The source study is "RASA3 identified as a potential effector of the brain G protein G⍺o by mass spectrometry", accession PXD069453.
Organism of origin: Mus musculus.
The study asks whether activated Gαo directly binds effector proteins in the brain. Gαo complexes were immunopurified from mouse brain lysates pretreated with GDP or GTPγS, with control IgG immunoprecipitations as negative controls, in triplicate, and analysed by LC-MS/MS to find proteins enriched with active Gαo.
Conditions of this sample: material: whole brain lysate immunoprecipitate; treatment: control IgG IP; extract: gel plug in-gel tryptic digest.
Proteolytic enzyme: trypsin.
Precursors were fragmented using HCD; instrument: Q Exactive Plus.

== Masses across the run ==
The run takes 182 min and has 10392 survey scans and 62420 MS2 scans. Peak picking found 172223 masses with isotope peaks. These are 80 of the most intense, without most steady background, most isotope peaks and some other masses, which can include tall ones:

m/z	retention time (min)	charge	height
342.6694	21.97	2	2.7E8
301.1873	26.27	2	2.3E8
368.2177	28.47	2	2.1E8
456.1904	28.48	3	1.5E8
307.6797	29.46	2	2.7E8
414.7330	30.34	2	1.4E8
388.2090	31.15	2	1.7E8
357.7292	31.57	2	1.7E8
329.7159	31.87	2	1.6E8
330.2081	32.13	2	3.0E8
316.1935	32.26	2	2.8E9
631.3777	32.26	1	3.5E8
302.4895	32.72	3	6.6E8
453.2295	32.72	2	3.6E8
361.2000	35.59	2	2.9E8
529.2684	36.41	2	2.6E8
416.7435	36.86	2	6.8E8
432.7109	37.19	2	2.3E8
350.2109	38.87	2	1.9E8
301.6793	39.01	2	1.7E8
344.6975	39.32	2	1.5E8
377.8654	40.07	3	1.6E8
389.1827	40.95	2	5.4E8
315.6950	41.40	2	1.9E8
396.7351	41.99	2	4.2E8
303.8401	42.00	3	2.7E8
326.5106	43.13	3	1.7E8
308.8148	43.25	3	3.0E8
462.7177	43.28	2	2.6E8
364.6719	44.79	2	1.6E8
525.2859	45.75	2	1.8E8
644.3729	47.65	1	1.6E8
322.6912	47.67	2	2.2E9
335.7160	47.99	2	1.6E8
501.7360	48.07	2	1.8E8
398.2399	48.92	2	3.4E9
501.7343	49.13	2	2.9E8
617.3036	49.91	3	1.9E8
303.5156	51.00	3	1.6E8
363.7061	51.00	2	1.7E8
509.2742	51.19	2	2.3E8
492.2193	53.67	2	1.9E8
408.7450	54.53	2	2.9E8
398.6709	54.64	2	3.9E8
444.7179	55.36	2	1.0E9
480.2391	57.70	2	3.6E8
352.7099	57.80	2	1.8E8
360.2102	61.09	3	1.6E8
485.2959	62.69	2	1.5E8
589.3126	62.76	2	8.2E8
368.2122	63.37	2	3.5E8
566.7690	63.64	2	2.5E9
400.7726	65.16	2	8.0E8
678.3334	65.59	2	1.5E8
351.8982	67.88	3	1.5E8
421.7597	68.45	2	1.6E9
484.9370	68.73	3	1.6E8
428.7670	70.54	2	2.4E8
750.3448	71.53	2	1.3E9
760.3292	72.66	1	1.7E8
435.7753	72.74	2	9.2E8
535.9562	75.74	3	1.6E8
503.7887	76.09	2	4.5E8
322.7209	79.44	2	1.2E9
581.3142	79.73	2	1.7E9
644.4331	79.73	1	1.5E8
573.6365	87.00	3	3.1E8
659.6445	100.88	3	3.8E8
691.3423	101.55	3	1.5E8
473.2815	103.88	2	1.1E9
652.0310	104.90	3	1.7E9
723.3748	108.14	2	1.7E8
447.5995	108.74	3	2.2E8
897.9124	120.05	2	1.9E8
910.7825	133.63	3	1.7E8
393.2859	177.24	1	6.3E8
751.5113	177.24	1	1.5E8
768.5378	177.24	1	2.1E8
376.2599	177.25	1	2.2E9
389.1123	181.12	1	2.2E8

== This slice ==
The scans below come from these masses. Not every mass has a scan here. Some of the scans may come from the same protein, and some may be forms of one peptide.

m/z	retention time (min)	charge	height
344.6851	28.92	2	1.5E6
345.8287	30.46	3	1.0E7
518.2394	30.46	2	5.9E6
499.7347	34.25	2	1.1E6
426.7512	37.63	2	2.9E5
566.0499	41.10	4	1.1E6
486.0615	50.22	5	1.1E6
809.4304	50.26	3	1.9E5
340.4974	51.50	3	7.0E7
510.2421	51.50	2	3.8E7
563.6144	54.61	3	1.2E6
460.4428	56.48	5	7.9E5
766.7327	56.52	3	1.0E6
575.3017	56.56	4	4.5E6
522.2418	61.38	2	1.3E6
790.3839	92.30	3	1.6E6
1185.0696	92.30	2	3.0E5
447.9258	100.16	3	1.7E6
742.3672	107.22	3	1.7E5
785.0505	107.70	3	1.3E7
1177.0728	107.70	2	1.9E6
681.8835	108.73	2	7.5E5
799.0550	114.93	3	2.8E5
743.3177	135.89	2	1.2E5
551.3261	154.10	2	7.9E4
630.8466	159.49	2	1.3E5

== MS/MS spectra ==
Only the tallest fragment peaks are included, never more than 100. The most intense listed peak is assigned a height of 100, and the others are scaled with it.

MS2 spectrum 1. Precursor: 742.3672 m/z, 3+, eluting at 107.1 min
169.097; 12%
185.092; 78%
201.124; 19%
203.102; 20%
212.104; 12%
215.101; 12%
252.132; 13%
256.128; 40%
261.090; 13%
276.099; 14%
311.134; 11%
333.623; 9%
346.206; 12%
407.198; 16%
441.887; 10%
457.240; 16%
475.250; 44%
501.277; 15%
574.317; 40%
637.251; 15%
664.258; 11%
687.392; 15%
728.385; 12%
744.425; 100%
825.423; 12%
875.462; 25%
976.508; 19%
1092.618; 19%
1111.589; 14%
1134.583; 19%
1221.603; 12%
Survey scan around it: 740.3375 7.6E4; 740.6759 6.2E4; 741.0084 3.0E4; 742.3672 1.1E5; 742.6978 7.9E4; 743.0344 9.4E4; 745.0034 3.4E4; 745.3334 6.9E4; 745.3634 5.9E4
Peak labels:
346.206 → y3 +QAK
475.250 → y4 +E
574.317 → y5 +V
687.392 → y6 +L
744.425 → y7 +G
875.462 → y8 +M
976.508 → y9 +T
1134.583 → y11 +GT
1221.603 → y12 +S
203.102 → b2 +TT
201.124 → y2-NH3
457.240 → y4-H2O
185.092 → b2-H2O
256.128 → b3-H2O
169.097 → internal-AP
Suggested sequence: TTAPATMSTAASGTTMGLVEQAK
ID confidence: fairly high, 90%
Protein: Calcium/calmodulin-dependent protein kinase type II subunit beta (Camk2b, P28652)

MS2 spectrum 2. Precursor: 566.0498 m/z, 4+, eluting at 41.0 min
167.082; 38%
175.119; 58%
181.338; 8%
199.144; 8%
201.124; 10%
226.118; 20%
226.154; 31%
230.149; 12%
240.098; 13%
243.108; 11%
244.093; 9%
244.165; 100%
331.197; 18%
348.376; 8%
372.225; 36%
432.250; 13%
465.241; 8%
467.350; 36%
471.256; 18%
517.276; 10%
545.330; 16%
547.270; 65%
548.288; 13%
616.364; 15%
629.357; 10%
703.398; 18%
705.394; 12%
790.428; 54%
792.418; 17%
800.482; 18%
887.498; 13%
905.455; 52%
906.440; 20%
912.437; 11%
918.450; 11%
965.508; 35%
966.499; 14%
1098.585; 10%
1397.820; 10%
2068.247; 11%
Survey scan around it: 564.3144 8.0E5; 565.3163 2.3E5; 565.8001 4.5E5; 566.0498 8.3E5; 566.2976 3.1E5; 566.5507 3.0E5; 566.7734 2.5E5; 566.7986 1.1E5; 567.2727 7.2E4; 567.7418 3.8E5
Peak labels:
244.165 → y2 +PK
331.197 → y3 +S
432.250 → y4 +T
545.330 → y5 +I
616.364 → y6 +A
703.398 → y7 +S
790.428 → y8 +S
905.455 → y9 +N(deam)
517.276 → y10 2+ +K
471.256 → b5
965.508 → b19 2+
226.154 → y2-H2O
244.093 → internal-ADG
Suggested sequence: KADGVKPQTNSTKN(deam)SSAITSPK via the M+1 peak
ID confidence: fairly high, 90%
Protein: Calcium/calmodulin-dependent protein kinase type II subunit beta (Camk2b, P28652)

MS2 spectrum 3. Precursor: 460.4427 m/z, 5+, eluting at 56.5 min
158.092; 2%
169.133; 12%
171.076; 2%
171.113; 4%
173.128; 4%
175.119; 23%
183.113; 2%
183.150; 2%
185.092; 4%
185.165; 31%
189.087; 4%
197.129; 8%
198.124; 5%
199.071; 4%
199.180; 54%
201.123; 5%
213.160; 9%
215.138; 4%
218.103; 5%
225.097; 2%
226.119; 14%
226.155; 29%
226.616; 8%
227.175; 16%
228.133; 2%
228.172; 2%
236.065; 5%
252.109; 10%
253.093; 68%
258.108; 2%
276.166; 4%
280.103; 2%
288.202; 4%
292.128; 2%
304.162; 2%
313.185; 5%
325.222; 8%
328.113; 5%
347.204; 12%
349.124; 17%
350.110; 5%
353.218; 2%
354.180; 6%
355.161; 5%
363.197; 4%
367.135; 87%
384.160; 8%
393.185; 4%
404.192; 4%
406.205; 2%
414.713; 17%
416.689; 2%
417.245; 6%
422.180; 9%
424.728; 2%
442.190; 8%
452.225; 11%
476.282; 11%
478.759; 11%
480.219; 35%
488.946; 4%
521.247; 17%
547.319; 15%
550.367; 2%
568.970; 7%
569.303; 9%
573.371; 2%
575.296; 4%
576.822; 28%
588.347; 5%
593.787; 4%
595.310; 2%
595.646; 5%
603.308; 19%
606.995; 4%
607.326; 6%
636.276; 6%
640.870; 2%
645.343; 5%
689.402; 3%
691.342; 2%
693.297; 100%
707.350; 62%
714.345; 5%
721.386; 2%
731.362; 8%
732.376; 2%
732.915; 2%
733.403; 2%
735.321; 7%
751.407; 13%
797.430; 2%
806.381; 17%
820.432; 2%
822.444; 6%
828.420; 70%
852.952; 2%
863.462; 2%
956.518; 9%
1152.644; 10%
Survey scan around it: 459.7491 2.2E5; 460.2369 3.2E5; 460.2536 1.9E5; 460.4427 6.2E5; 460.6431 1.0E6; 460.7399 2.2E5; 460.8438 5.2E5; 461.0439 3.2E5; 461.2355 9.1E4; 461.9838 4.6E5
Peak labels:
175.119 → y1 +R
304.162 → y2 +E
417.245 → y3 +L
603.308 → y5 +GE
731.362 → y6 +Q
828.420 → y7 +P
414.713 → y7 2+
956.518 → y8 +K
478.759 → y8 2+
1152.644 → y10 +PV
576.822 → y10 2+
640.870 → y11 2+ +K
689.402 → y12 2+ +P
732.915 → y13 2+ +S
488.946 → y13 3+
797.430 → y14 2+ +E
606.995 → y16 3+ +PQ
253.093 → b2 +DH
367.135 → b3 +N
480.219 → b4 +I
158.092 → y1-NH3
714.345 → y6-NH3
406.205 → y7-NH3 2+
852.952 → y15-NH3 2+
349.124 → b3-H2O
350.110 → b3-NH3
225.097 → a2
452.225 → a4
313.185 → internal-SPK
325.222 → internal-KPV
355.161 → internal-PQE
442.190 → internal-PQES
550.367 → internal-PKPVK
607.326 → y16 3+ isotope
Suggested sequence: DHNIPQESPKPVKPQGELER
ID confidence: high, 99%
Protein: Myosin-10 (Myh10, Q5SV64)

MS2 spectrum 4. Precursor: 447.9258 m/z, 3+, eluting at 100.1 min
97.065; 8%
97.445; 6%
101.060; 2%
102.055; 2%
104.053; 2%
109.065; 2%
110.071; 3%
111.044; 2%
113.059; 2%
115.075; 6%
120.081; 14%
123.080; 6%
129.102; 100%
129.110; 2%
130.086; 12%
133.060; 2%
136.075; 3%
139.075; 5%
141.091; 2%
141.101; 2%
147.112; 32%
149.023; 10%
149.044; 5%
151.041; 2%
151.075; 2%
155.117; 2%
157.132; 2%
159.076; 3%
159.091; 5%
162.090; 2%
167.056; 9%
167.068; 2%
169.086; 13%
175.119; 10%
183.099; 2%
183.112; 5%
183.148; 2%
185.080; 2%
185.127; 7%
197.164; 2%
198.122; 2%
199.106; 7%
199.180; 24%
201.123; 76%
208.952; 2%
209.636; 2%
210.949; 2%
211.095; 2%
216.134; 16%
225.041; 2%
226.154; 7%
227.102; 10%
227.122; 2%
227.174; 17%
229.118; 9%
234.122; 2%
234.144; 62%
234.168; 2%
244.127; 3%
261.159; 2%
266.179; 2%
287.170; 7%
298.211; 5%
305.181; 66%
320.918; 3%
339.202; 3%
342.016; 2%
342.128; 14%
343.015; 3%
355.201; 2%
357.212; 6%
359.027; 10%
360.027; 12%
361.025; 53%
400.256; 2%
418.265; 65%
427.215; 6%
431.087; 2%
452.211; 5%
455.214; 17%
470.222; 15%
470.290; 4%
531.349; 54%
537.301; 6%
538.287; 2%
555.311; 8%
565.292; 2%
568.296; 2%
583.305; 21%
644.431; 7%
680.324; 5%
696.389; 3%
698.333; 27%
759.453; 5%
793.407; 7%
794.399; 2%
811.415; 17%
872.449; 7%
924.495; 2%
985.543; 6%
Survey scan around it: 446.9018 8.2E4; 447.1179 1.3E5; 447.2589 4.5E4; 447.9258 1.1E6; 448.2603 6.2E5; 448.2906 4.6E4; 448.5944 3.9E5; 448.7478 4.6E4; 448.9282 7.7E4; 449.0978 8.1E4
Peak labels:
147.112 → y1 +K
234.144 → y2 +S
305.181 → y3 +A
418.265 → y4 +L
209.636 → y4 2+
531.349 → y5 +L
266.179 → y5 2+
644.431 → y6 +L
759.453 → y7 +N(deam)
985.543 → y9 +PE
229.118 → b2 +DL
357.212 → b3 +K
583.305 → b5 +PE
698.333 → b6 +N(deam)
811.415 → b7 +L
924.495 → b8 +L
129.102 → y1-H2O
130.086 → y1-NH3
216.134 → y2-H2O
287.170 → y3-H2O
400.256 → y4-H2O
339.202 → b3-H2O
565.292 → b5-H2O
680.324 → b6-H2O
793.407 → b7-H2O
201.123 → a2
555.311 → a5
157.132 → internal-LA-CO
159.076 → internal-AS
185.127 → internal-LA
199.106 → internal-PE-CO
199.180 → internal-LL-CO
226.154 → internal-KP
227.102 → internal-PE
227.174 → internal-LL
298.211 → internal-LLA
342.128 → internal-PEN(deam)
455.214 → internal-PEN(deam)L
470.222 → internal-KPEN(deam)
568.296 → internal-PEN(deam)LL
102.055 → imm(E)
Suggested sequence: DLKPEN(deam)LLLASK
ID confidence: high, 99%
Protein: Calcium/calmodulin-dependent protein kinase type II subunit beta (Camk2b, P28652) (or a close relative)

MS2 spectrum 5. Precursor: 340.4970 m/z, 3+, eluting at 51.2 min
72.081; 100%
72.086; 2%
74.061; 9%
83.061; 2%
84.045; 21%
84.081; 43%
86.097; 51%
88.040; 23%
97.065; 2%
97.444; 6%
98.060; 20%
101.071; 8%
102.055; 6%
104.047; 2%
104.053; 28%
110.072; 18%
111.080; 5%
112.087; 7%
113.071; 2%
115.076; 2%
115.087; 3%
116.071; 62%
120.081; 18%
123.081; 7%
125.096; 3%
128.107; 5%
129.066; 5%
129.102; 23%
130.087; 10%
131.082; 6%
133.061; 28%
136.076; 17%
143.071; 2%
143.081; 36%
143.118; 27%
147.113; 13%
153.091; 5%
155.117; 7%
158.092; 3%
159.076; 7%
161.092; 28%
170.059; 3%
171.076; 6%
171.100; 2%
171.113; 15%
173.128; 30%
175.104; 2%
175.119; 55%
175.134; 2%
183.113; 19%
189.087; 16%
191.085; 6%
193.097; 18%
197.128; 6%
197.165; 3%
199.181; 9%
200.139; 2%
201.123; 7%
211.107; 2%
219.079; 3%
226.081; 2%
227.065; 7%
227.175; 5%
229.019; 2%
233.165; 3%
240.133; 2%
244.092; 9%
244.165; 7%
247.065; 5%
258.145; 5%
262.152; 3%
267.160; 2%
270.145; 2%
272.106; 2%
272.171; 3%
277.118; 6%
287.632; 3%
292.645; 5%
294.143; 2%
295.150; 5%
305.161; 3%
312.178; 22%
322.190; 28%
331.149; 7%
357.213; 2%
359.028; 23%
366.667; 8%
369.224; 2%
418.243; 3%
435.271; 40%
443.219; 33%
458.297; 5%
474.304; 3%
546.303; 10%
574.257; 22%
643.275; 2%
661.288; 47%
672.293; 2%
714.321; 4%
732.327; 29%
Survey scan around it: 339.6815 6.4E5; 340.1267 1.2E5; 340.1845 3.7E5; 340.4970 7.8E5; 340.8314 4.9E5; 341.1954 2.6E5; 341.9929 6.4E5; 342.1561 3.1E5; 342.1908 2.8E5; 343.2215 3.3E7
Peak labels:
175.119 → y1 +R
312.178 → y2 +H
443.219 → y3 +M
574.257 → y4 +M
287.632 → y4 2+
661.288 → y5 +S
331.149 → y5 2+
732.327 → y6 +A
366.667 → y6 2+
189.087 → b2 +ST
158.092 → y1-NH3
295.150 → y2-NH3
643.275 → y5-H2O
714.321 → y6-H2O
171.076 → b2-H2O
270.145 → b3-H2O
161.092 → a2
240.133 → internal-VAS-H2O
258.145 → internal-VAS
72.081 → imm(V)
74.061 → imm(T)
104.053 → imm(M)
110.072 → imm(H)
112.087 → imm(R-NH3)
Suggested sequence: STVASMMHR
ID confidence: high, 99%
Protein: Calcium/calmodulin-dependent protein kinase type II subunit beta (Camk2b, P28652) (or a close relative)

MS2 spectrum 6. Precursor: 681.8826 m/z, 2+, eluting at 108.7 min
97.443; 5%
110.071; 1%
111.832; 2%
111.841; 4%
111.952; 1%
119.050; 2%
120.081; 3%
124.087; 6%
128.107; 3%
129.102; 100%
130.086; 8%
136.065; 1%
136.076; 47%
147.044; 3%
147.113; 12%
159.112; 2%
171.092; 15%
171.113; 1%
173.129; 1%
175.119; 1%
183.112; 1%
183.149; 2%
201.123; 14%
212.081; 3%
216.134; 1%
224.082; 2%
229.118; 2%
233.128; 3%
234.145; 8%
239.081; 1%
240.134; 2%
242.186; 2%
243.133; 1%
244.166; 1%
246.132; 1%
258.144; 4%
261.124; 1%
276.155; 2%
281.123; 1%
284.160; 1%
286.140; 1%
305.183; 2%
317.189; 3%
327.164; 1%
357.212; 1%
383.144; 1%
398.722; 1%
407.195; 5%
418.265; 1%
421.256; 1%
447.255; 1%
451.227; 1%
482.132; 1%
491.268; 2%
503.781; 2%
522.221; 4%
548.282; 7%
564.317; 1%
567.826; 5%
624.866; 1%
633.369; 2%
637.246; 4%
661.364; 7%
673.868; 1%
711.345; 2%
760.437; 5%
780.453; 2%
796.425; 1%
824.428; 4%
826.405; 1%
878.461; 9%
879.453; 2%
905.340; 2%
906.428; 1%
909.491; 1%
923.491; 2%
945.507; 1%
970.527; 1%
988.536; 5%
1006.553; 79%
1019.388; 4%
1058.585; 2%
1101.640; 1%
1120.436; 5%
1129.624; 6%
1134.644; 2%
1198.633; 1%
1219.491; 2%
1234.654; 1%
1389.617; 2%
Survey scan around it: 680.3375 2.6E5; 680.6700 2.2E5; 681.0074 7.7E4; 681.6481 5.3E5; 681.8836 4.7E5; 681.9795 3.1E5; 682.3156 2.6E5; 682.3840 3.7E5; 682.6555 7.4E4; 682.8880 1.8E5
Relative to scan 4, the neutral mass is about 21.00 Da heavier. The peaks in common include that scan's b2, b3, y1, y2, y3 and y4. Moved by the same mass: scan 4's b8 to 945.507, y9 to 1006.553.
Peak labels:
147.113 → y1 +K
234.145 → y2 +S
305.183 → y3 +A
418.265 → y4 +L
909.491 → y8
1006.553 → y9 +P
503.781 → y9 2+
1134.644 → y10 +K
567.826 → y10 2+
229.118 → b2 +DL
357.212 → b3 +K
945.507 → b8
1058.585 → b9 +L
1129.624 → b10 +A
129.102 → y1-H2O
130.086 → y1-NH3
216.134 → y2-H2O
988.536 → y9-H2O
1198.633 → b11-H2O
201.123 → a2
Suggested sequence: DLKPENLLLASK + a sodium ion in place of a proton (+21.982 Da) (site open)
ID confidence: fairly high, 90%
Protein: Calcium/calmodulin-dependent protein kinase type II subunit beta (Camk2b, P28652) (or a close relative)

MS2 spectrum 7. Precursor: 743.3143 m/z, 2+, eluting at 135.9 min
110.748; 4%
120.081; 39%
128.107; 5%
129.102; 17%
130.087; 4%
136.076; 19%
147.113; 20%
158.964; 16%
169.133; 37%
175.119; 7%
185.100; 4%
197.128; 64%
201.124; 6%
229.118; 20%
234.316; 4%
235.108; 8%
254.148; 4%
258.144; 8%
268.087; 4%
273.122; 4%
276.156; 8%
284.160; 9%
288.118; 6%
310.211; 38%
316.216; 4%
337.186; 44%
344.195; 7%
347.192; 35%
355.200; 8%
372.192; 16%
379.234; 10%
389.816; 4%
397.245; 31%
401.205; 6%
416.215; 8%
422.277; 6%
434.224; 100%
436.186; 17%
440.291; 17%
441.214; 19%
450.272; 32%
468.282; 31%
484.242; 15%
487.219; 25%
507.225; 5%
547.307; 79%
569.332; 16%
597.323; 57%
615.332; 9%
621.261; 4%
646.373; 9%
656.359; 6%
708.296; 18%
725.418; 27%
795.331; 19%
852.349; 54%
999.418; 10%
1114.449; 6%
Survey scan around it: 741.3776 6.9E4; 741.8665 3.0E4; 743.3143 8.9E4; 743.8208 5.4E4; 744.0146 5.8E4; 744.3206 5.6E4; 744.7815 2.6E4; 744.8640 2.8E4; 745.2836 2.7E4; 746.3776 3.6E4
Peak labels:
147.113 → y1 +K
276.156 → y2 +E
436.186 → y3 +C(cam)
507.225 → y4 +A
621.261 → y5 +N
708.296 → y6 +S
795.331 → y7 +S
852.349 → y8 +G
999.418 → y9 +F
1114.449 → y10 +D
372.192 → b3 +(pyro)-QFL
487.219 → b4 +D
129.102 → y1-H2O
130.087 → y1-NH3
258.144 → y2-H2O
344.195 → a3
273.122 → internal-SNA
120.081 → imm(F)
Suggested sequence: (pyro)-QFLDFGSSNAC(cam)EK
ID confidence: fairly high, 90%
Protein: [Pyruvate dehydrogenase (acetyl-transferring)] kinase isozyme 2, mitochondrial (Pdk2, Q9JK42)

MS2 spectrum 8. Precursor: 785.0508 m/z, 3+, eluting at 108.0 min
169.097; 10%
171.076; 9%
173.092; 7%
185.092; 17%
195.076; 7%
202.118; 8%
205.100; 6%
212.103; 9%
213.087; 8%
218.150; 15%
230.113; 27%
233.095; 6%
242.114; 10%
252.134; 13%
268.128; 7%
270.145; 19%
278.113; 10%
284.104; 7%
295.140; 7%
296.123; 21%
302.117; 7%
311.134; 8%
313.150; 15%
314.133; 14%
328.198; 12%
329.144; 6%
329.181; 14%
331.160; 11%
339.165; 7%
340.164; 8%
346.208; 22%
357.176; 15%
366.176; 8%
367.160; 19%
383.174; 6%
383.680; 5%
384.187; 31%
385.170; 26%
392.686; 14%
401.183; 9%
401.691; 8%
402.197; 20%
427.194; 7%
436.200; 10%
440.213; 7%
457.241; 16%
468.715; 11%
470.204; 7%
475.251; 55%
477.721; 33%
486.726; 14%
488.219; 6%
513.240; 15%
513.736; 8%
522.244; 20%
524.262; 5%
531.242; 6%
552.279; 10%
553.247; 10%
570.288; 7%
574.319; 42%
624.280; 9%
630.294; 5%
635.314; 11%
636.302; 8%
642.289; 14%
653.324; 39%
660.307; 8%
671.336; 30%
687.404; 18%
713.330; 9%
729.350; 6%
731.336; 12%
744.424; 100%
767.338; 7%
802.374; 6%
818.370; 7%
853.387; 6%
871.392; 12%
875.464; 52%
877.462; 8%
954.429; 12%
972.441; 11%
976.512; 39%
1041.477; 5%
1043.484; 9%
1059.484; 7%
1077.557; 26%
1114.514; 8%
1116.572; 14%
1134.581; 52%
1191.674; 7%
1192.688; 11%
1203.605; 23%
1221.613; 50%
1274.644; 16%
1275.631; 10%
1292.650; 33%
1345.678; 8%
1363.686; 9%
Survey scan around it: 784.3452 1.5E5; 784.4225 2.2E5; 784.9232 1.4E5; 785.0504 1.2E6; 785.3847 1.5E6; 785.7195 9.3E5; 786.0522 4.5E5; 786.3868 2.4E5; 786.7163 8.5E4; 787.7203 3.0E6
Compared with scan 1, this peptide measures about 128.05 Da heavier. The peaks in common include scan 1's y4, y5, y6, y7, y8, y9, y11 and y12. Shifted by that mass: scan 1's b2 to 331.160 (b3 here).
Peak labels:
218.150 → y2 +AK
346.208 → y3 +Q
475.251 → y4 +E
574.319 → y5 +V
687.404 → y6 +L
744.424 → y7 +G
875.464 → y8 +M
976.512 → y9 +T
1077.557 → y10 +T
1134.581 → y11 +G
1221.613 → y12 +S
1292.650 → y13 +A
1363.686 → y14 +A
230.113 → b2 +QT
331.160 → b3 +T
402.197 → b4 +A
570.288 → b6 +PA
671.336 → b7 +T
802.374 → b8 +M
328.198 → y3-H2O
329.181 → y3-NH3
457.241 → y4-H2O
1116.572 → y11-H2O
1203.605 → y12-H2O
1274.644 → y13-H2O
1275.631 → y13-NH3
1345.678 → y14-H2O
212.103 → b2-H2O
213.087 → b2-NH3
313.150 → b3-H2O
314.133 → b3-NH3
384.187 → b4-H2O
385.170 → b4-NH3
552.279 → b6-H2O
653.324 → b7-H2O
871.392 → b9-H2O
972.441 → b10-H2O
1043.484 → b11-H2O
1114.514 → b12-H2O
202.118 → a2
169.097 → internal-AP
173.092 → internal-TA
205.100 → internal-TM-CO
233.095 → internal-TM
252.134 → internal-TAP-H2O
270.145 → internal-TAP
311.134 → internal-EQA-H2O
329.144 → internal-EQA
339.165 → internal-VEQ-H2O
357.176 → internal-VEQ
401.183 → internal-PATM
488.219 → internal-PATMS
Suggested sequence: QTTAPATMSTAASGTTMGLVEQAK
ID confidence: high, 99%
Protein: Calcium/calmodulin-dependent protein kinase type II subunit beta (Camk2b, P28652)

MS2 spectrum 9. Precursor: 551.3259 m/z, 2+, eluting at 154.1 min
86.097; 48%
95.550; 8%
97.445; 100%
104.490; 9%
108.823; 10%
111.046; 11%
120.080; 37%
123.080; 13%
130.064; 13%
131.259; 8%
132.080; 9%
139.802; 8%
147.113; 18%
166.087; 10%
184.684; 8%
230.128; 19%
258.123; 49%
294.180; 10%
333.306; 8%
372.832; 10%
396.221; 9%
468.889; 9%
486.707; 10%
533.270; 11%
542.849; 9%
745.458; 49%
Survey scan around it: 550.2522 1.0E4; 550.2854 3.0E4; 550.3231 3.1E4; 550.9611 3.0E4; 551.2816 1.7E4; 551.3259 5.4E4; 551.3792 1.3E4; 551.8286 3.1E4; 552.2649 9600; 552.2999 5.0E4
Peak labels:
147.113 → y1 +K
745.458 → y6
258.123 → b2 +WA
230.128 → a2
86.097 → imm(L/I)
120.080 → imm(F)
Suggested sequence: WAVPFIQIK
ID confidence: fairly high, 90%
Protein: Ectopic P granules protein 5 homolog (Epg5, Q80TA9)

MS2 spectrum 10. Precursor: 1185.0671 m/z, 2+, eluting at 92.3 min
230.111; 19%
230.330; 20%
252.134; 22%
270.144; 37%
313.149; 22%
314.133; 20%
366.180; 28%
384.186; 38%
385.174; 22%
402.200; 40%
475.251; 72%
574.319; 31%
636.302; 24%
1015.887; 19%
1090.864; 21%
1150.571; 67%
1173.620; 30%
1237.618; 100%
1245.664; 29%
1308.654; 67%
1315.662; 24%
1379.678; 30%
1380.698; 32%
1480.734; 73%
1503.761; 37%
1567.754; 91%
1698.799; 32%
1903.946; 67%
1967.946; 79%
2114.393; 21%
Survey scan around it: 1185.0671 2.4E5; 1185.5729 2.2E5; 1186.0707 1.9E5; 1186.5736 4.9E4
Relative to scan 8, the neutral mass is about 15.99 Da heavier. The peaks in common include scan 8's b2, b4, y4 and y5. Moved by the same mass: that scan's y11 to 1150.571, y12 to 1237.618, y13 to 1308.654, y14 to 1379.678.
Peak labels:
475.251 → y4
574.319 → y5 +V
1150.571 → y11
1237.618 → y12 +S
1308.654 → y13 +A
1379.678 → y14 +A
1480.734 → y15 +T
1567.754 → y16 +S
1698.799 → y17 +M
1967.946 → y20 +PAT
230.111 → b2 +QT
402.200 → b4 +TA
1503.761 → y16-CH4SO
1903.946 → y20-CH4SO
313.149 → b3-H2O
314.133 → b3-NH3
384.186 → b4-H2O
385.174 → b4-NH3
252.134 → internal-TAP-H2O
270.144 → internal-TAP
Suggested sequence: QTTAPATMSTAASGTTM(ox)GLVEQAK
ID confidence: fairly high, 90%
Protein: Calcium/calmodulin-dependent protein kinase type II subunit beta (Camk2b, P28652)

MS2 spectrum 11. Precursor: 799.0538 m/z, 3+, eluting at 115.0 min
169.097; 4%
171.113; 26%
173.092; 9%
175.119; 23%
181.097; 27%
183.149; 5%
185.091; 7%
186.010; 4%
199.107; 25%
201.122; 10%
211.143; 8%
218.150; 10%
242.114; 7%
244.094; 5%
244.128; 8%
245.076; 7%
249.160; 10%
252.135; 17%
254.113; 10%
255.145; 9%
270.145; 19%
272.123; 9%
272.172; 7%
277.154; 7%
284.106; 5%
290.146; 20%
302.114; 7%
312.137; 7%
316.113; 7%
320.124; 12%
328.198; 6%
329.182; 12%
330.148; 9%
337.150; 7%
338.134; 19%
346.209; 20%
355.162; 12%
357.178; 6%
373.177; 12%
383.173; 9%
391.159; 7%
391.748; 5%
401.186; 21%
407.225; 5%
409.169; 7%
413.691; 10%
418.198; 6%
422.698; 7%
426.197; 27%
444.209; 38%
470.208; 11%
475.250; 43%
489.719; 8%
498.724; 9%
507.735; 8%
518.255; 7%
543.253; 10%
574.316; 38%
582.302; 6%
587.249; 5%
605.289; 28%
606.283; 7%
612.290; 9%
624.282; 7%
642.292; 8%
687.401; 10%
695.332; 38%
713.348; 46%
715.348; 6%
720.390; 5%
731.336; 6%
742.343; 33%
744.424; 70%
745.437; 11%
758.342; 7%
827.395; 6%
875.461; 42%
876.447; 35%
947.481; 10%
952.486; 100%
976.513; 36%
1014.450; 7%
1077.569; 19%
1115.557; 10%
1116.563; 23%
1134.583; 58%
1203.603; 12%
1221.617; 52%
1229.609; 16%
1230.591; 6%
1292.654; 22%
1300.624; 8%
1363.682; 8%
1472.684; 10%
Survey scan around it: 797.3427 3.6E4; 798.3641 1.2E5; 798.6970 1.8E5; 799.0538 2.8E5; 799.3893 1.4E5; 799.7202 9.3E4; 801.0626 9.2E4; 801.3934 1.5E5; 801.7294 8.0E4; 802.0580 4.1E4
Relative to scan 8, the neutral mass is about 42.01 Da heavier. The peaks in common include that scan's y7, y8, y9, y10, y11, y12, y13 and y14. Shifted by that mass: that scan's b2 to 272.123, b3 to 373.177, b4 to 444.209, b6 to 612.290, b7 to 713.348.
Peak labels:
218.150 → y2 +AK
346.209 → y3 +Q
475.250 → y4 +E
574.316 → y5 +V
687.401 → y6 +L
744.424 → y7 +G
875.461 → y8 +M
976.513 → y9 +T
1077.569 → y10 +T
1134.583 → y11 +G
1221.617 → y12 +S
1292.654 → y13 +A
1363.682 → y14 +A
272.123 → b2 +(ac)-QT
373.177 → b3 +T
444.209 → b4 +A
612.290 → b6 +PA
713.348 → b7 +T
201.122 → y2-NH3
328.198 → y3-H2O
329.182 → y3-NH3
1116.563 → y11-H2O
1203.603 → y12-H2O
254.113 → b2-H2O
355.162 → b3-H2O
426.197 → b4-H2O
695.332 → b7-H2O
1014.450 → b10-H2O
244.128 → a2
169.097 → internal-AP
171.113 → internal-GL
173.092 → internal-TA
252.135 → internal-TAP-H2O
270.145 → internal-TAP
357.178 → internal-VEQ
401.186 → internal-PATM
Suggested sequence: (ac)-QTTAPATMSTAASGTTMGLVEQAK
ID confidence: fairly high, 90%
Protein: Calcium/calmodulin-dependent protein kinase type II subunit beta (Camk2b, P28652)

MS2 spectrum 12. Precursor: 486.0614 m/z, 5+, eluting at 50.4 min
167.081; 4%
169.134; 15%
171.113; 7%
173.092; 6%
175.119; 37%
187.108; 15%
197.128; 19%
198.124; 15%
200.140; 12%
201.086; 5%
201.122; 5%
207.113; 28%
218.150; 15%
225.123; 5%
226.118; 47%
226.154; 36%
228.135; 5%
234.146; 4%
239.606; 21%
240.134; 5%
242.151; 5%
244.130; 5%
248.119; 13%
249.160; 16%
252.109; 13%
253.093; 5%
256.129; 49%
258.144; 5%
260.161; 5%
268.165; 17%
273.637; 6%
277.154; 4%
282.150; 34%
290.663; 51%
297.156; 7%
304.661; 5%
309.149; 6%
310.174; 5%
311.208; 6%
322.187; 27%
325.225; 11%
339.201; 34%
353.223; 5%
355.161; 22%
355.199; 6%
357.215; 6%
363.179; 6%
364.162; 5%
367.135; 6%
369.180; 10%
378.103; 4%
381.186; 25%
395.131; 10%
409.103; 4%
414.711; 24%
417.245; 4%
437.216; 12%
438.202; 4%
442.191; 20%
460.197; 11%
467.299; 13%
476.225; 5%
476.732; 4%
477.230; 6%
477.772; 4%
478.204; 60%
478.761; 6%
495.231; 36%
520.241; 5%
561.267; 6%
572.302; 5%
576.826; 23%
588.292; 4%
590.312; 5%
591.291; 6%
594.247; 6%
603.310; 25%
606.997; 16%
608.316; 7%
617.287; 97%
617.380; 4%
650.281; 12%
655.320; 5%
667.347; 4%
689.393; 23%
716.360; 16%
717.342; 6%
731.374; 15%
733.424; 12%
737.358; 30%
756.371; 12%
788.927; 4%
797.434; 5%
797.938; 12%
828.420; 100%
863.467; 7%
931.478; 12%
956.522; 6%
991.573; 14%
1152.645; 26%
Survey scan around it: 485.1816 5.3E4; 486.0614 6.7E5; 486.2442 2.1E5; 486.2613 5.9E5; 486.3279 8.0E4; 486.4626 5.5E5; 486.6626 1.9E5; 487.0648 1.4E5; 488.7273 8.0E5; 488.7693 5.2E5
Relative to scan 3, this peptide measures about 128.09 Da heavier. Shared peaks include that scan's y7 2+, y8, y8 2+, y10, y10 2+, y12 2+, y14 2+ and y16 3+. Moved by the same mass: that scan's b2 to 381.186 (b3 here), b3 to 495.231 (b4 here), b4 to 608.316 (b5 here).
Peak labels:
175.119 → y1 +R
417.245 → y3 +LE
603.310 → y5 +GE
731.374 → y6 +Q
828.420 → y7 +P
414.711 → y7 2+
956.522 → y8 +K
478.761 → y8 2+
1152.645 → y10 +PV
576.826 → y10 2+
689.393 → y12 2+ +PK
797.434 → y14 2+ +ES
606.997 → y16 3+ +PQ
244.130 → b2 +KD
381.186 → b3 +H
495.231 → b4 +N
248.119 → b4 2+
608.316 → b5 +I
304.661 → b5 2+
788.927 → y14-NH3 2+
226.118 → b2-H2O
363.179 → b3-H2O
364.162 → b3-NH3
478.204 → b4-NH3
239.606 → b4-NH3 2+
590.312 → b5-H2O
591.291 → b5-NH3
325.225 → internal-KPV
339.201 → internal-IPQ
355.161 → internal-PQE
367.135 → internal-DHN
442.191 → internal-PQES
Suggested sequence: KDHNIPQESPKPVKPQGELER
ID confidence: high, 99%
Protein: Myosin-10 (Myh10, Q5SV64)

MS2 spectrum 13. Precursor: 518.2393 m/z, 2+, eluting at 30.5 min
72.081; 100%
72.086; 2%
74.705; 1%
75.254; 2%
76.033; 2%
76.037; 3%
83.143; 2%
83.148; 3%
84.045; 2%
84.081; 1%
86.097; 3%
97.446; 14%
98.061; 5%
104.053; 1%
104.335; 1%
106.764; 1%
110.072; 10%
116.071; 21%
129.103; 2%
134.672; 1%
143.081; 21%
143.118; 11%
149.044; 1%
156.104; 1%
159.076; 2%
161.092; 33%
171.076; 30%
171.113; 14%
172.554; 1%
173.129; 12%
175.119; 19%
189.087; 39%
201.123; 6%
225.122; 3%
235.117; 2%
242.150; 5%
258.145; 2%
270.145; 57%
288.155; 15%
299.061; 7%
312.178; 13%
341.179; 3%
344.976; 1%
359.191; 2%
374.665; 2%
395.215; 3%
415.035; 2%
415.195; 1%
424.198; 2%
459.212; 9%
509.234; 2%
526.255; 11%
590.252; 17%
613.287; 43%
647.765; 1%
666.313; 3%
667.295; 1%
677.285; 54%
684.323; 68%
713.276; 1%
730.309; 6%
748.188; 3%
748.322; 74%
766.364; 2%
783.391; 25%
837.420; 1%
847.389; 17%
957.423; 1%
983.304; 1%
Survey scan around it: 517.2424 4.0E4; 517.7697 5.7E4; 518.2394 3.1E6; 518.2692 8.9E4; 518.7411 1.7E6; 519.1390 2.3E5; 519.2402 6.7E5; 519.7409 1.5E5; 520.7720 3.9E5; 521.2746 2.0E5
Relative to scan 5, this peptide measures about 15.99 Da heavier. Shared peaks include that scan's b2, y1 and y2. Shifted by that mass, divided by the ion's charge: scan 5's y3 to 459.212, y4 to 590.252, y5 to 677.285, y6 to 748.322, y6 2+ to 374.665.
Peak labels:
175.119 → y1 +R
312.178 → y2 +H
459.212 → y3 +M(ox)
590.252 → y4 +M
677.285 → y5 +S
748.322 → y6 +A
374.665 → y6 2+
847.389 → y7 +V
424.198 → y7 2+
189.087 → b2 +ST
288.155 → b3 +V
359.191 → b4 +A
395.215 → y3-CH4SO
526.255 → y4-CH4SO
613.287 → y5-CH4SO
684.323 → y6-CH4SO
730.309 → y6-H2O
783.391 → y7-CH4SO
415.195 → y7-H2O 2+
171.076 → b2-H2O
270.145 → b3-H2O
341.179 → b4-H2O
161.092 → a2
509.234 → precursor-H2O 2+
143.118 → internal-VA-CO
159.076 → internal-AS
171.113 → internal-VA
173.129 → internal-TV-CO
201.123 → internal-TV
258.145 → internal-VAS
72.081 → imm(V)
104.053 → imm(M)
110.072 → imm(H)
Suggested sequence: STVASMM(ox)HR
ID confidence: high, 98%
Protein: Calcium/calmodulin-dependent protein kinase type II subunit beta (Camk2b, P28652) (or a close relative)

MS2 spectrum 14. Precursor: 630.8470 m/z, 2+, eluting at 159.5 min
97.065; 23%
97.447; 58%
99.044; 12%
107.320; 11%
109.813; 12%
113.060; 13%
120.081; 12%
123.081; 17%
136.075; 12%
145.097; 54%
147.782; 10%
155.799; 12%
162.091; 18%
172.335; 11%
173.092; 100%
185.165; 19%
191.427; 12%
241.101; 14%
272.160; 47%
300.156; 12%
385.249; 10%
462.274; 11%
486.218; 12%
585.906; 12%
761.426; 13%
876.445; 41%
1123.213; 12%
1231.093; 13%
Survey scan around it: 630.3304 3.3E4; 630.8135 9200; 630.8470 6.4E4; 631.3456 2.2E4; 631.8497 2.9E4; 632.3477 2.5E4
Peak labels:
462.274 → y4
761.426 → y7 +AID
876.445 → y8 +D
173.092 → b2 +TA
272.160 → b3 +V
385.249 → b4 +L
145.097 → a2
300.156 → internal-LDA
Suggested sequence: TAVLDAIDALMK
ID confidence: fairly high, 90%
Protein: Ran GTPase-activating protein 1 (Rangap1, P46061)

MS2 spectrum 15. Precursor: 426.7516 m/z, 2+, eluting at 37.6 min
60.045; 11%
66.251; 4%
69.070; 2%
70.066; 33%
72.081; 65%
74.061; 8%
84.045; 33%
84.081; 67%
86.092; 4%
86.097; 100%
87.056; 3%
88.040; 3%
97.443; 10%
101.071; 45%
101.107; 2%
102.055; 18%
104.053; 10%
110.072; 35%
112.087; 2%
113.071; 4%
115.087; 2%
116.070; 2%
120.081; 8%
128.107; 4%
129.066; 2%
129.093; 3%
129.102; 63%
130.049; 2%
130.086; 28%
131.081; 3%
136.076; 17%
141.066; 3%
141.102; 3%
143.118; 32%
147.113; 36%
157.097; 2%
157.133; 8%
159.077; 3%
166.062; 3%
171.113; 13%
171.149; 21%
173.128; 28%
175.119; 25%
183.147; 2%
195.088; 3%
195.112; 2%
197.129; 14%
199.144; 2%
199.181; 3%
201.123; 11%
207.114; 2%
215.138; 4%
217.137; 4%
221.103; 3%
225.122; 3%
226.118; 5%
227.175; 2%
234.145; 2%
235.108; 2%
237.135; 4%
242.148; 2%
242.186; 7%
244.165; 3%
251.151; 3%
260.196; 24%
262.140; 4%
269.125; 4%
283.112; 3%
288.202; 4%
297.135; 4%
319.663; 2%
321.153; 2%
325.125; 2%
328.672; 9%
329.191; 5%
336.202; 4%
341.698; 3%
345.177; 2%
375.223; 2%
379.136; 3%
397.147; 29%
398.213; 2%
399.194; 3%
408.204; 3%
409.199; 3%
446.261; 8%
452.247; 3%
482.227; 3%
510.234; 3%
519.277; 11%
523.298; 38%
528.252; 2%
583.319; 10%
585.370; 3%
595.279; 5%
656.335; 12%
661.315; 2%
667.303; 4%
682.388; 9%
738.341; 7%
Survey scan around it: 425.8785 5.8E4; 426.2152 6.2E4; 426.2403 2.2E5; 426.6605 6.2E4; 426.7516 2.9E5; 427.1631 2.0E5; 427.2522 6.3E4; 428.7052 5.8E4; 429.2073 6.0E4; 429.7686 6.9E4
Peak labels:
147.113 → y1 +K
262.140 → y2 +D
375.223 → y3 +L
446.261 → y4 +A
583.319 → y5 +H
682.388 → y6 +V
341.698 → y6 2+
171.113 → b2 +AV
129.102 → y1-H2O
130.086 → y1-NH3
143.118 → a2
242.186 → a3
336.202 → internal-VVH
72.081 → imm(V)
84.081 → imm(K-NH3)
86.097 → imm(L/I)
88.040 → imm(D)
101.107 → imm(K)
110.072 → imm(H)
Suggested sequence: AVVHALDK
ID confidence: high, 98%
Protein: Ectopic P granules protein 5 homolog (Epg5, Q80TA9)

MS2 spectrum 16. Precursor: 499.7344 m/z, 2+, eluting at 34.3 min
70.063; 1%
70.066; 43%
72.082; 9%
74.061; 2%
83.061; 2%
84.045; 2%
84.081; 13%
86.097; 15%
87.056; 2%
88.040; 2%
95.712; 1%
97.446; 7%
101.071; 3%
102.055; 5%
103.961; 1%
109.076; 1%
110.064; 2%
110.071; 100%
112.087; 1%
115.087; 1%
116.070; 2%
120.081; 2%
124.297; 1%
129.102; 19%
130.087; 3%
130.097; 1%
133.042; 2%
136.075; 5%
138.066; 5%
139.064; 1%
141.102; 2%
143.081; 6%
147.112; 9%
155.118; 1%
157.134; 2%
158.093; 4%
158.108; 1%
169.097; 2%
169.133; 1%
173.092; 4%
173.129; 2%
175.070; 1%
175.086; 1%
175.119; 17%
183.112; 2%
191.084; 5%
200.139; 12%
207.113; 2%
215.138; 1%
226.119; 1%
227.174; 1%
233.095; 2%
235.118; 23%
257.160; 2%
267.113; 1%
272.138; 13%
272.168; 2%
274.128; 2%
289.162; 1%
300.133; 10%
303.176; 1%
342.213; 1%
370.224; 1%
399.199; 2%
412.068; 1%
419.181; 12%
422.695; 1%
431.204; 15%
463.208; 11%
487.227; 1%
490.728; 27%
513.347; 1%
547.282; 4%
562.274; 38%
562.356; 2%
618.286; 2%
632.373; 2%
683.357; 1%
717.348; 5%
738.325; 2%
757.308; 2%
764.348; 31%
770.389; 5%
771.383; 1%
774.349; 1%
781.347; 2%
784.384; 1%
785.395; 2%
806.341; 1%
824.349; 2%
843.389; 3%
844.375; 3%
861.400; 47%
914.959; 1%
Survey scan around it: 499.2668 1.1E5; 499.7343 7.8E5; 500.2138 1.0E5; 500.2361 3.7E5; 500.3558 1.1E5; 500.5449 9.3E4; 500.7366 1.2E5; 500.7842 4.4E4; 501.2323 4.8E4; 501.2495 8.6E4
Peak labels:
175.119 → y1 +R
303.176 → y2 +Q
463.208 → y3 +C(cam)
562.274 → y4 +V
764.348 → y5 +W(ox)
861.400 → y6 +P
431.204 → y6 2+
235.118 → b2 +HP
824.349 → b6
158.093 → y1-NH3
844.375 → y6-NH3
422.695 → y6-NH3 2+
419.181 → b3-H2O
806.341 → b6-H2O
490.728 → precursor-H2O 2+
272.138 → internal-PW(ox)-CO
300.133 → internal-PW(ox)
399.199 → internal-PW(ox)V
70.066 → imm(P)
72.082 → imm(V)
84.045 → imm(Q-NH3)
101.071 → imm(Q)
110.071 → imm(H)
112.087 → imm(R-NH3)
133.042 → imm(C(cam))
Suggested sequence: HPW(ox)VC(cam)QR
ID confidence: fairly high, 90%
Protein: Calcium/calmodulin-dependent protein kinase type II subunit beta (Camk2b, P28652) (or a close relative)

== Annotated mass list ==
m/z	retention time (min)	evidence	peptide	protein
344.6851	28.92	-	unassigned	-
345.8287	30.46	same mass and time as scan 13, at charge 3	STVASMM(ox)HR	Camk2b (or a close relative)
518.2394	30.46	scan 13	STVASMM(ox)HR	Camk2b (or a close relative)
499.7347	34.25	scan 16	HPW(ox)VC(cam)QR	Camk2b (or a close relative)
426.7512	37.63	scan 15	AVVHALDK	Epg5
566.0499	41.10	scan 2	KADGVKPQTNSTKN(deam)SSAITSPK via the M+1 peak	Camk2b
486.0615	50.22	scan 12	KDHNIPQESPKPVKPQGELER	Myh10
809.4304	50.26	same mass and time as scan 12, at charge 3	KDHNIPQESPKPVKPQGELER	Myh10
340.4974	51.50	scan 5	STVASMMHR	Camk2b (or a close relative)
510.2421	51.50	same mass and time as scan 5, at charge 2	STVASMMHR	Camk2b (or a close relative)
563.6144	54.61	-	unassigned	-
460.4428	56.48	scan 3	DHNIPQESPKPVKPQGELER	Myh10
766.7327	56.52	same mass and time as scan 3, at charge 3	DHNIPQESPKPVKPQGELER	Myh10
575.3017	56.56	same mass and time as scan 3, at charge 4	DHNIPQESPKPVKPQGELER	Myh10
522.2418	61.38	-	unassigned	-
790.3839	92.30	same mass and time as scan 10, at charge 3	QTTAPATMSTAASGTTM(ox)GLVEQAK	Camk2b
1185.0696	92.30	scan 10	QTTAPATMSTAASGTTM(ox)GLVEQAK	Camk2b
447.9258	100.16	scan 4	DLKPEN(deam)LLLASK	Camk2b (or a close relative)
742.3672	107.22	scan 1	TTAPATMSTAASGTTMGLVEQAK	Camk2b
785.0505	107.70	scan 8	QTTAPATMSTAASGTTMGLVEQAK	Camk2b
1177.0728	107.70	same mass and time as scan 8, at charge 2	QTTAPATMSTAASGTTMGLVEQAK	Camk2b
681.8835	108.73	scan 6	DLKPENLLLASK + a sodium ion in place of a proton (+21.982 Da) (site open)	Camk2b (or a close relative)
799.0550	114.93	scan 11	(ac)-QTTAPATMSTAASGTTMGLVEQAK	Camk2b
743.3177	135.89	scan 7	(pyro)-QFLDFGSSNAC(cam)EK	Pdk2
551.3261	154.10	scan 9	WAVPFIQIK	Epg5
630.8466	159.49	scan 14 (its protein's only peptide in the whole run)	TAVLDAIDALMK	Rangap1 (rests on one peptide)

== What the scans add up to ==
- Scans 1, 2, 4, 5, 6, 8, 10, 11, 13 and 16: 6 peptides of Calcium/calmodulin-dependent protein kinase type II subunit beta (Camk2b, P28652). These scans cover residues 136-147, 269-284, 319-342 and 348-369 of its 542 residues. 3 of the peptides could also come from a close relative.
- Scans 3 and 12: 2 peptides of Myosin-10 (Myh10, Q5SV64). These scans cover residues 206-226 of its 2007 residues.
- Scans 9 and 15: 2 peptides of Ectopic P granules protein 5 homolog (Epg5, Q80TA9). These scans cover residues 488-496 and 1050-1057 of its 2572 residues.